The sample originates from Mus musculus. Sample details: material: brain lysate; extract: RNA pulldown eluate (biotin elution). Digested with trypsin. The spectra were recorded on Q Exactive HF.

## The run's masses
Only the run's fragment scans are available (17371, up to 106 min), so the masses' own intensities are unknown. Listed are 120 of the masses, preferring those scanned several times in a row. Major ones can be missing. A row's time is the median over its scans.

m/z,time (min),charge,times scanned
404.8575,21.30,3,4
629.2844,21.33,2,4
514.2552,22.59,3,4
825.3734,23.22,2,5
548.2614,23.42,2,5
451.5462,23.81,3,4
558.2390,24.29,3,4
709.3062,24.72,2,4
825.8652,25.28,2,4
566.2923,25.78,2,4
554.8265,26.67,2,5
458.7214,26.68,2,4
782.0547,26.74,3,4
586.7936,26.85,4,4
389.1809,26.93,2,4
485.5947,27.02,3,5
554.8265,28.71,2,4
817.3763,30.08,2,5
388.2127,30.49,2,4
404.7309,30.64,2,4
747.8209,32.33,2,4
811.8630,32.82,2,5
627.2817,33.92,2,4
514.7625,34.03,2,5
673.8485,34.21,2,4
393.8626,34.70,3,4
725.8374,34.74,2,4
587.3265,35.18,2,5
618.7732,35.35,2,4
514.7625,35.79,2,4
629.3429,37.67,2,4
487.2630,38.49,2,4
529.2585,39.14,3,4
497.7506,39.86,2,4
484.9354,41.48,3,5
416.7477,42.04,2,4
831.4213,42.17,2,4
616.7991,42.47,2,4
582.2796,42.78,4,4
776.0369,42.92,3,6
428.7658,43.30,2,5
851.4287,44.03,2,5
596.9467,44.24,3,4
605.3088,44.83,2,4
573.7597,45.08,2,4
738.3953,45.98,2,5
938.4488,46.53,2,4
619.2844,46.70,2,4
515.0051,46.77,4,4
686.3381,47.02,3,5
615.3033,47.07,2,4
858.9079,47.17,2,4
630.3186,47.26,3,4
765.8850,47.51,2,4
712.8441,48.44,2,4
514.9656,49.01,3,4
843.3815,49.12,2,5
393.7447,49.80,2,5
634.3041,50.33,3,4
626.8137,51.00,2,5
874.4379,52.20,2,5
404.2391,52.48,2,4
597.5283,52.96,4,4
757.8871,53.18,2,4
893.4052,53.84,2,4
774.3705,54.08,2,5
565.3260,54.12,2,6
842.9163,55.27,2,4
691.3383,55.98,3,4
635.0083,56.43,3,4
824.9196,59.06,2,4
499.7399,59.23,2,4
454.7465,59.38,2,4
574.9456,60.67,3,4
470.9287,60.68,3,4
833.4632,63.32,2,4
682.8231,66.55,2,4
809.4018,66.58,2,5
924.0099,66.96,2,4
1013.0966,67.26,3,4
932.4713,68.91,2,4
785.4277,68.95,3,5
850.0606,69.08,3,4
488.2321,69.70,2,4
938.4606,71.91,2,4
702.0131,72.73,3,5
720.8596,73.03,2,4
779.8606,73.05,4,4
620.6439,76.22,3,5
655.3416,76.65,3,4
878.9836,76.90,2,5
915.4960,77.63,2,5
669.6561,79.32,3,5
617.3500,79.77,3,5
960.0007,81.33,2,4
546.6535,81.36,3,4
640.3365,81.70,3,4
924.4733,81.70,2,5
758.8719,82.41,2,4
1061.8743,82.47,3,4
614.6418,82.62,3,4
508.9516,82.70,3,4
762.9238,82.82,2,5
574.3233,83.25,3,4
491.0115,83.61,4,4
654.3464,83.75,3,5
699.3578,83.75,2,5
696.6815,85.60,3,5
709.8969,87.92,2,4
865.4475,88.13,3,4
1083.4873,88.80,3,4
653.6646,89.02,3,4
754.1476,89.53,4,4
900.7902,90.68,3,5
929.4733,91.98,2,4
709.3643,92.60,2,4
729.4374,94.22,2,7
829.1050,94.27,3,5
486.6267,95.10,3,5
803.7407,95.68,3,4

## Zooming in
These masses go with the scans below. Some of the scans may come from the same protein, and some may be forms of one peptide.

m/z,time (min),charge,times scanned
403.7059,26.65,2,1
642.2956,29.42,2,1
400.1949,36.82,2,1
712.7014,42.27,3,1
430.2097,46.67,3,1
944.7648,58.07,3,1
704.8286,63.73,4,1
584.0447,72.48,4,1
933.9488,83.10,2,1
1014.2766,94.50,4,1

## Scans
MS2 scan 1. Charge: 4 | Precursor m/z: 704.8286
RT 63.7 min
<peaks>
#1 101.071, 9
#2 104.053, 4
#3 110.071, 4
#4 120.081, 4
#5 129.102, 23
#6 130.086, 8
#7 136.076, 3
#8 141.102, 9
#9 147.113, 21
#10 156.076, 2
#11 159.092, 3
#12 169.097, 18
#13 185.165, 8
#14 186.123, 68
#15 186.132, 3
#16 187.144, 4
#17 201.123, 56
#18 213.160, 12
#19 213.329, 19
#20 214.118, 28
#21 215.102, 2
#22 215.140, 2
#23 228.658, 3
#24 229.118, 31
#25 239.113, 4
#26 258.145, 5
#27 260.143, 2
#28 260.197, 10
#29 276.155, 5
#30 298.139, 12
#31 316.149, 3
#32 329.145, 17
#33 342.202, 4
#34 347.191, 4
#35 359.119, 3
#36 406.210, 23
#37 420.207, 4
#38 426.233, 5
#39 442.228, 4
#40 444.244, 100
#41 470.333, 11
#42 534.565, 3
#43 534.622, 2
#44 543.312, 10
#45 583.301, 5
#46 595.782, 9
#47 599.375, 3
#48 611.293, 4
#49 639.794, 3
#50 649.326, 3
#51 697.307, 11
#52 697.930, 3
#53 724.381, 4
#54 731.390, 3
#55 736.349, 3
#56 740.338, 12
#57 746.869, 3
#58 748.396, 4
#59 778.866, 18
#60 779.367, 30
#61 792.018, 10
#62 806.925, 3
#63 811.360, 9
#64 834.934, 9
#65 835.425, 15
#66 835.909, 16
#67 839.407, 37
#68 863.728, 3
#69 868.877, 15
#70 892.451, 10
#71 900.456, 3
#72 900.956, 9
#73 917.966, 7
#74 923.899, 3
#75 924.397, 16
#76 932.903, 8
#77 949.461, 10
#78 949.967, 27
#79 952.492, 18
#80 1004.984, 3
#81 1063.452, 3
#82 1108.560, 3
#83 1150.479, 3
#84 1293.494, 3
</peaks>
Interpreted peaks: 147.113: y1 | 276.155: y2 | 347.191: y3 | 444.244: y4 | 543.312: y5 | 1150.479: y10 | 639.794: y11 2+ | 697.307: y12 2+ | 811.360: y14 2+ | 868.877: y15 2+ | 932.903: y16 2+ | 792.018: y20 3+ | 229.118: b2 | 342.202: b3 | 740.338: b6 | 839.407: b7 | 420.207: b7 2+ | 952.492: b8 | 129.102: y1-H2O | 130.086: y1-NH3 | 258.145: y2-H2O | 426.233: y4-H2O | 923.899: y16-H2O 2+ | 924.397: y16-NH3 2+ | 1063.452: b18-NH3 2+ | 201.123: a2 | 141.102: int PA-CO | 169.097: int PA | 185.165: int VI-CO | 187.144: int LT-CO | 213.160: int VI | 215.140: int LT | 239.113: int TH | 298.139: int PAE | 359.119: int QDD | 101.071: imm Q | 104.053: imm M | 110.071: imm H
Sequences that fit:
1) DLLTHC(cam)VIQDDLDKDC(cam)SNMVPAEK | 0.99
Protein: Acyl-coenzyme A thioesterase 11 (Acot11, Q8VHQ9)

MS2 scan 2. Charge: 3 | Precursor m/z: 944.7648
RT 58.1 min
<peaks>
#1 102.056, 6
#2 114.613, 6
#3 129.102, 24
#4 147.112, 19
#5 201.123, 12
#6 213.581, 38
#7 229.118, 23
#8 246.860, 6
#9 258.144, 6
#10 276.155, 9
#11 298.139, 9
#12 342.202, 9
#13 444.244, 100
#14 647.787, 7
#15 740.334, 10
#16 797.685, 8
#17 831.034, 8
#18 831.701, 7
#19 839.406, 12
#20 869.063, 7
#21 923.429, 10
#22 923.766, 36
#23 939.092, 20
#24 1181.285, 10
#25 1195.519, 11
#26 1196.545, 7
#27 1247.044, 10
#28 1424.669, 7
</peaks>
Against scan 1, the neutral mass is about 15.99 Da heavier. Shared peaks include scan 1's b2, b3, b6, b7, y1, y2 and y4. Moved by the same mass, divided by the ion's charge: that scan's y11 2+ to 647.787.
Interpreted peaks: 147.112: y1 | 276.155: y2 | 444.244: y4 | 647.787: y11 2+ | 1195.519: y20 2+ | 831.034: y21 3+ | 229.118: b2 | 342.202: b3 | 740.334: b6 | 839.406: b7 | 129.102: y1-H2O | 258.144: y2-H2O | 201.123: a2 | 923.429: parent-CH4SO 3+ | 939.092: parent-NH3 3+ | 298.139: int PAE | 102.056: imm E
Sequences that fit:
1) DLLTHC(cam)VIQDDLDKDC(cam)SNM(ox)VPAEK | 0.90
Protein: Acyl-coenzyme A thioesterase 11 (Acot11, Q8VHQ9)

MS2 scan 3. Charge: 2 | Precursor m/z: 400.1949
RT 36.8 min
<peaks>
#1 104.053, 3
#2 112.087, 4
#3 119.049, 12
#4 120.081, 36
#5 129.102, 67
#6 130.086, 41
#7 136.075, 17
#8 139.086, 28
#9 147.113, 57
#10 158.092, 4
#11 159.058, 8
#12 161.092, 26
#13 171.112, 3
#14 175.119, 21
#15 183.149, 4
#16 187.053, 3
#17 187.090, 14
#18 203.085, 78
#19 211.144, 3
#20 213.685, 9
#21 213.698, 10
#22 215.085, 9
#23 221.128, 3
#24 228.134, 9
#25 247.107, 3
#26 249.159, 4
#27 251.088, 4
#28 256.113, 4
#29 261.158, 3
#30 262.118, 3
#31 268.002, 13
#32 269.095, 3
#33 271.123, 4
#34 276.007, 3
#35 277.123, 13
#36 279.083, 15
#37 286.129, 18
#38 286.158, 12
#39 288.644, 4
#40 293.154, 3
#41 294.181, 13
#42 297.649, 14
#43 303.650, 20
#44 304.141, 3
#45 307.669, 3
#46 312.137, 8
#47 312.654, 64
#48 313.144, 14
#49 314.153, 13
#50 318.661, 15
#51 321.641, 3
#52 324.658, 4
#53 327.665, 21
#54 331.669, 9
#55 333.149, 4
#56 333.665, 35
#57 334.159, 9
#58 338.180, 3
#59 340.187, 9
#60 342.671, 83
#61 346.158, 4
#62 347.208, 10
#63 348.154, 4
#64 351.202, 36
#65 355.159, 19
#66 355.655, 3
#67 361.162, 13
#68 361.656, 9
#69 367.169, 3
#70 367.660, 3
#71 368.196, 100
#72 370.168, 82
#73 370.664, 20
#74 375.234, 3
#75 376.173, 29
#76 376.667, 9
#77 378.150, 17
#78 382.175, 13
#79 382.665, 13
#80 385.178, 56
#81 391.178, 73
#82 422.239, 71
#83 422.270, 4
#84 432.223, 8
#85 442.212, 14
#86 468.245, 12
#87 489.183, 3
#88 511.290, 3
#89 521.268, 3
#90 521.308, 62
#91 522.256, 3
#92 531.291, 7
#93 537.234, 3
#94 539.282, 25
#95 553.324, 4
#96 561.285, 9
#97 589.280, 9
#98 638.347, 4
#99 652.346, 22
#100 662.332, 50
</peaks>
Interpreted peaks: 147.113: y1 | 294.181: y2 | 351.202: y3 | 422.239: y4 | 521.308: y5 | 261.158: y5 2+ | 652.346: y6 | 279.083: b2 | 378.150: b3 | 129.102: y1-H2O | 130.086: y1-NH3 | 215.085: b2-CH4SO | 314.153: b3-CH4SO | 442.212: b5-CH4SO | 589.280: b6-CH4SO | 251.088: a2 | 368.196: parent-CH4SO 2+ | 228.134: int VAG | 104.053: imm M | 120.081: imm F
Sequences that fit:
1) M(ox)MVAGFK | 0.98
Protein: Heterogeneous nuclear ribonucleoprotein U (Hnrnpu, Q8VEK3)

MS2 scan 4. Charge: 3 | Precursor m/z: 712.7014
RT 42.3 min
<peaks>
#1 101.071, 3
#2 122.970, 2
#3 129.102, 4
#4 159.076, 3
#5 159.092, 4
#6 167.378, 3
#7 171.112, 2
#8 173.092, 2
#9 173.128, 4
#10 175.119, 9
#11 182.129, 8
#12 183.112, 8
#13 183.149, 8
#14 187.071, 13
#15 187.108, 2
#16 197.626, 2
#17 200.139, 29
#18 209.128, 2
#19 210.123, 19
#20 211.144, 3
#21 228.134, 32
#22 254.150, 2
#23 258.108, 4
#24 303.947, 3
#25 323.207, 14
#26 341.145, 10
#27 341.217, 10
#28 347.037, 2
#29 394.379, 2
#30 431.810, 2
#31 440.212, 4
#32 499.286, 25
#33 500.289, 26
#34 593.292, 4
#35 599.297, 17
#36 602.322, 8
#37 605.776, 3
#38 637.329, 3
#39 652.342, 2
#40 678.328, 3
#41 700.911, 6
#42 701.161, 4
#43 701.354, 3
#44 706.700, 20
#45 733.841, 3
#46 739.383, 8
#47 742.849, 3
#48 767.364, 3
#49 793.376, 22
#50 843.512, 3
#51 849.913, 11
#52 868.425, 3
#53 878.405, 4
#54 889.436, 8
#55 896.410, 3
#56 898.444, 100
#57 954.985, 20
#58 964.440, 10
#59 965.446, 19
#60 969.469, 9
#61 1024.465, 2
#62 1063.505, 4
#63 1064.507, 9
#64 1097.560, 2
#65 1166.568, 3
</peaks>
Interpreted peaks: 175.119: y1 | 602.322: y6 | 739.383: y7 | 868.425: y8 | 969.469: y9 | 1097.560: y10 | 678.328: y12 2+ | 742.849: y13 2+ | 793.376: y14 2+ | 849.913: y15 2+ | 898.444: y16 2+ | 599.297: y16 3+ | 954.985: y17 2+ | 228.134: b2 | 341.217: b3 | 733.841: y13-H2O 2+ | 889.436: y16-H2O 2+ | 210.123: b2-H2O | 323.207: b3-H2O | 101.071: a1 | 200.139: a2 | 706.700: parent-H2O 3+ | 171.112: int VA | 183.149: int IP-CO | 211.144: int IP
Sequences that fit:
1) QVIPLTEEEKTEHGVAAER | 0.99
Protein: Acyl-coenzyme A thioesterase 11 (Acot11, Q8VHQ9)

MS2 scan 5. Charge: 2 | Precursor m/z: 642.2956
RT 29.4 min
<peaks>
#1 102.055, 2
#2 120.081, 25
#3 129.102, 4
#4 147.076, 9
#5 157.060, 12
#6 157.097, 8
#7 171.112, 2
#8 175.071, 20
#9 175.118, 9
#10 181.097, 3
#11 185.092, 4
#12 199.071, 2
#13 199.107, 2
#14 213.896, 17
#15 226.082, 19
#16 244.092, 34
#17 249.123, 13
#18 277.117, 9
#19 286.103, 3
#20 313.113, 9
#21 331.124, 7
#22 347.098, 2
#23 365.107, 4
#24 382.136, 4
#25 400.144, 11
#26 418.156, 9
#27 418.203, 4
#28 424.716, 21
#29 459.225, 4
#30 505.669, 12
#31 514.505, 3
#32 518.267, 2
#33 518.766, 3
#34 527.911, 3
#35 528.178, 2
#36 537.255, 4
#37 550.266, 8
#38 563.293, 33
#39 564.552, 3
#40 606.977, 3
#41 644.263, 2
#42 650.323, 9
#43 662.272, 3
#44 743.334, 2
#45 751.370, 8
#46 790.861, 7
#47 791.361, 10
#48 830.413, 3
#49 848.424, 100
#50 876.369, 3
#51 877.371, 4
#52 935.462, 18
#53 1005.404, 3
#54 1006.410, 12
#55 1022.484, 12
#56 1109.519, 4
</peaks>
Interpreted peaks: 175.118: y1 | 563.293: y5 | 650.323: y6 | 751.370: y7 | 848.424: y8 | 424.716: y8 2+ | 935.462: y9 | 1022.484: y10 | 1109.519: y11 | 175.071: b2 | 830.413: y8-H2O | 459.225: y9-H2O 2+ | 157.060: b2-H2O | 244.092: b3-H2O | 331.124: b4-H2O | 418.156: b5-H2O | 147.076: a2 | 157.097: int SP-CO | 171.112: int PT-CO | 181.097: int PT-H2O | 185.092: int SP | 199.107: int PT | 120.081: imm F
Sequences that fit:
1) SSSSSPTSPGSFR | 0.99
Protein: Serine/threonine-protein kinase DCLK2 (Dclk2, Q6PGN3)

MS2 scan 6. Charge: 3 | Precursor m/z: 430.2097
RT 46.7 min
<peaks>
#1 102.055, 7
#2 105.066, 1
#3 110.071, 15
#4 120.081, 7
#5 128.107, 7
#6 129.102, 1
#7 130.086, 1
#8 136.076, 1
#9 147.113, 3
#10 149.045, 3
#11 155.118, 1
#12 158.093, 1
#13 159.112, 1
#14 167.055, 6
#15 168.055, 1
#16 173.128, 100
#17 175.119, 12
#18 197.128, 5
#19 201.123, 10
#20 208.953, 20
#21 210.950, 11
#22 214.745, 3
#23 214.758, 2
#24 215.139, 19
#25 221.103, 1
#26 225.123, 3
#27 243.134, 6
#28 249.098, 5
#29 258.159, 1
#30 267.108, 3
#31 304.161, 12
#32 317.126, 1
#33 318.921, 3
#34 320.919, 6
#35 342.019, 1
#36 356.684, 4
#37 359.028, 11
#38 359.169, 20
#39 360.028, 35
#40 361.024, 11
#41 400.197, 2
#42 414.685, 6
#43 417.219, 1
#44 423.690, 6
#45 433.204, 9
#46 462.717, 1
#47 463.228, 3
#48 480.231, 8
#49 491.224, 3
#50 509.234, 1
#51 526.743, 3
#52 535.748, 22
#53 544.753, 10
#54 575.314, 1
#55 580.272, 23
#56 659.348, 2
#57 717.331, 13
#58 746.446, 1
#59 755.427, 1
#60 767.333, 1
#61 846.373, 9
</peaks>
Interpreted peaks: 175.119: y1 | 304.161: y2 | 433.204: y3 | 580.272: y4 | 717.331: y5 | 359.169: y5 2+ | 846.373: y6 | 423.690: y6 2+ | 480.231: y7 2+ | 544.753: y8 2+ | 201.123: b2 | 158.093: y1-NH3 | 414.685: y6-H2O 2+ | 535.748: y8-H2O 2+ | 173.128: a2 | 215.139: int IE-CO | 225.123: int IE-H2O | 243.134: int IE | 249.098: int EH-H2O | 267.108: int EH | 509.234: int ELEH | 102.055: imm E | 110.071: imm H | 120.081: imm F
Sequences that fit:
1) SIELEHFEER | 0.99
Protein: Serine/threonine-protein kinase DCLK2 (Dclk2, Q6PGN3)

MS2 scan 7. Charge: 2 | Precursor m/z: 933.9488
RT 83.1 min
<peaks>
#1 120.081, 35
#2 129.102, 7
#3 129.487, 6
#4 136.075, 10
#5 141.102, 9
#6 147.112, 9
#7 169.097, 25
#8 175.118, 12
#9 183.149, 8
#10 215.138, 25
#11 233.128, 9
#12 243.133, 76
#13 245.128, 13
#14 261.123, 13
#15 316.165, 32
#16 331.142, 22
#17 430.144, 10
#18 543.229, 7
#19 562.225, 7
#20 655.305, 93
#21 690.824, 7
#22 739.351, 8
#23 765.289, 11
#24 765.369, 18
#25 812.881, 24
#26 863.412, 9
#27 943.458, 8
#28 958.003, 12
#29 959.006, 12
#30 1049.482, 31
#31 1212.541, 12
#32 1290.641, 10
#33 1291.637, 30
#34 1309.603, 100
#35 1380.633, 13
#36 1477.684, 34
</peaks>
Interpreted peaks: 147.112: y1 | 863.412: y8 | 1049.482: y9 | 1212.541: y10 | 1309.603: y11 | 655.305: y11 2+ | 1380.633: y12 | 690.824: y12 2+ | 1477.684: y13 | 739.351: y13 2+ | 812.881: y14 2+ | 243.133: b2 | 129.102: y1-H2O | 215.138: a2 | 141.102: int PA-CO | 169.097: int PA | 233.128: int PY-CO | 245.128: int FP | 261.123: int PY | 316.165: int FPA | 562.225: int PYWD | 120.081: imm F | 136.075: imm Y
Sequences that fit:
1) LEFPAPYWDNITDSAK | 0.99
Protein: Serine/threonine-protein kinase DCLK2 (Dclk2, Q6PGN3)

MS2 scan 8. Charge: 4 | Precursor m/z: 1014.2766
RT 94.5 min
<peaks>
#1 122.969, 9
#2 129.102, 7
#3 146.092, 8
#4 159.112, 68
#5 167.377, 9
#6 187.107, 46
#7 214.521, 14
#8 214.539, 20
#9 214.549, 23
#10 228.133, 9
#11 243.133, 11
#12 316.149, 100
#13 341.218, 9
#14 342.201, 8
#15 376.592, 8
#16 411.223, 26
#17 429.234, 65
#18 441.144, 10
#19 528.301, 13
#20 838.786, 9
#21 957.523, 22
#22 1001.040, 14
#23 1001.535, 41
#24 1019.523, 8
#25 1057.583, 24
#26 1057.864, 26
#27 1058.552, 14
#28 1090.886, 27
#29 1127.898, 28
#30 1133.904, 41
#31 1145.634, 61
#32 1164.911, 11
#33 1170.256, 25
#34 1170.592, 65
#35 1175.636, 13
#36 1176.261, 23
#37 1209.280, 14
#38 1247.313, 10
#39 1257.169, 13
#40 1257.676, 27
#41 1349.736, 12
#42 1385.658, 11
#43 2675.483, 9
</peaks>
Interpreted peaks: 1145.634: y10 | 957.523: y18 2+ | 1001.040: y19 2+ | 1057.583: y20 2+ | 1175.636: y22 2+ | 1257.169: y23 2+ | 1019.523: y28 3+ | 1057.864: y29 3+ | 1090.886: y30 3+ | 1176.261: y32 3+ | 1209.280: y33 3+ | 187.107: b2 | 316.149: b3 | 429.234: b4 | 528.301: b5 | 411.223: b4-H2O | 159.112: a2 | 228.133: int VQ | 243.133: int EL | 341.218: int LVQ | 342.201: int VEL | 1257.676: y23 2+ M+1
Sequences that fit:
1) SVELVQQVDEDDAIYHVISPALSGNTKPQDFVILASR | 0.90
Protein: Acyl-coenzyme A thioesterase 11 (Acot11, Q8VHQ9)

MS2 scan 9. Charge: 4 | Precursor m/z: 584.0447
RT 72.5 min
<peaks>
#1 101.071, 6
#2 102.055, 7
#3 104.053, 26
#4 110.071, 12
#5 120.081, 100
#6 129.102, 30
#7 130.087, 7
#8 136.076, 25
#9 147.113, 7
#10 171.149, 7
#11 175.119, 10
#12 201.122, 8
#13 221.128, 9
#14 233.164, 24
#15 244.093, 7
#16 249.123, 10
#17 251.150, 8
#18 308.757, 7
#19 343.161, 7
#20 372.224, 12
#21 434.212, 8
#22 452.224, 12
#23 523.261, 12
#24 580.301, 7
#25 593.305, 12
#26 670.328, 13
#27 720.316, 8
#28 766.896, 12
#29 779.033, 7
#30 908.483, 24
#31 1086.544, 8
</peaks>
Interpreted peaks: 147.113: y1 | 372.224: y3 | 1086.544: y9 | 593.305: y10 2+ | 766.896: y13 2+ | 251.150: b2 | 452.224: b4 | 523.261: b5 | 670.328: b6 | 129.102: y1-H2O | 130.087: y1-NH3 | 434.212: b4-H2O | 221.128: int TF-CO | 244.093: int DQ | 249.123: int TF | 101.071: imm Q | 104.053: imm M | 110.071: imm H | 120.081: imm F
Sequences that fit:
1) HINSAFMTFVVLDKDDQPQK | 0.90
Protein: Acyl-coenzyme A thioesterase 11 (Acot11, Q8VHQ9)

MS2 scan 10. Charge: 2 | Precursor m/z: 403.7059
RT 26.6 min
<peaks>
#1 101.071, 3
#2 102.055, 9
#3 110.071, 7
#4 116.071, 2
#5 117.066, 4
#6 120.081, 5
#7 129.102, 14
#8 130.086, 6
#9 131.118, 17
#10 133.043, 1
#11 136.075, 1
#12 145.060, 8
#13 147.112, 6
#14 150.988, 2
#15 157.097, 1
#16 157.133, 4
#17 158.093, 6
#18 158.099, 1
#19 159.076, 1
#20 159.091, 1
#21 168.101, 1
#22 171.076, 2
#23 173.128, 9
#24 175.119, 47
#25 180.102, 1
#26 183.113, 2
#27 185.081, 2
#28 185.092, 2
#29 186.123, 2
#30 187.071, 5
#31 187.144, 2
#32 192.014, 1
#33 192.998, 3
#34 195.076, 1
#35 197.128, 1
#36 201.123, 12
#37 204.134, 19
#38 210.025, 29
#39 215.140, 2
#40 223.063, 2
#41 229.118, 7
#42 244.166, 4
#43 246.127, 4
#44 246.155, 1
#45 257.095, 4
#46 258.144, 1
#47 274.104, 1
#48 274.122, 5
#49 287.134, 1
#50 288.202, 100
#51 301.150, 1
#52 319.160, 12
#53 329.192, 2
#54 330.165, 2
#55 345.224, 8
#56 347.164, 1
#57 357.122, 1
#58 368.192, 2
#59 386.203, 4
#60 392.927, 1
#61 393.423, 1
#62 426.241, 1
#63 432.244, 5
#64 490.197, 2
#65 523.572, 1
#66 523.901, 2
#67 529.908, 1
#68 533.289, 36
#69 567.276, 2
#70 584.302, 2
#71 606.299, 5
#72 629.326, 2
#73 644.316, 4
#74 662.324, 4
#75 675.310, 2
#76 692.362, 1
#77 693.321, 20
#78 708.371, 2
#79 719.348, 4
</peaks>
Interpreted peaks: 147.112: y1 | 204.134: y2 | 319.160: y3 | 432.244: y4 | 533.289: y5 | 693.321: y6 | 347.164: y6 2+ | 274.122: b2 | 129.102: y1-H2O | 130.086: y1-NH3 | 186.123: y2-H2O | 301.150: y3-H2O | 258.144: y5-H2O 2+ | 675.310: y6-H2O | 246.127: a2 | 330.165: int TLD | 490.197: int C(cam)TLD | 133.043: imm C(cam)
Sequences that fit:
1) LC(cam)TLDGK | 0.99
Protein: Serine/threonine-protein kinase DCLK2 (Dclk2, Q6PGN3)
Probably mixed in: SGEGMGIR (2+), giving 145.060: b2 | 175.119: y1 | 274.104: b3 | 288.202: y2 | 345.224: y3 | 662.324: y6 | 719.348: y7

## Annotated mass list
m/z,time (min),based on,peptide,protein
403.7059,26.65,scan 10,LC(cam)TLDGK,Dclk2
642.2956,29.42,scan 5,SSSSSPTSPGSFR,Dclk2
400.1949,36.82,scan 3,M(ox)MVAGFK,Hnrnpu
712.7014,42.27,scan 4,QVIPLTEEEKTEHGVAAER,Acot11
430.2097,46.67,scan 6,SIELEHFEER,Dclk2
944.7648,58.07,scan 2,DLLTHC(cam)VIQDDLDKDC(cam)SNM(ox)VPAEK,Acot11
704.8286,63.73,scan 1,DLLTHC(cam)VIQDDLDKDC(cam)SNMVPAEK,Acot11
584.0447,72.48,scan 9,HINSAFMTFVVLDKDDQPQK,Acot11
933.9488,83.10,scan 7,LEFPAPYWDNITDSAK,Dclk2
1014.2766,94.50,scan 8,SVELVQQVDEDDAIYHVISPALSGNTKPQDFVILASR,Acot11

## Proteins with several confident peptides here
- Scans 1, 2, 4, 8 and 9: 4 peptides of Acyl-coenzyme A thioesterase 11 (Acot11, Q8VHQ9). These scans cover residues 164-182, 195-218, 316-335 and 458-494 of its 594 residues.
- Scans 5, 6, 7 and 10: 4 peptides of Serine/threonine-protein kinase DCLK2 (Dclk2, Q6PGN3). These scans cover residues 6-15, 244-250, 336-348 and 609-624 of its 756 residues.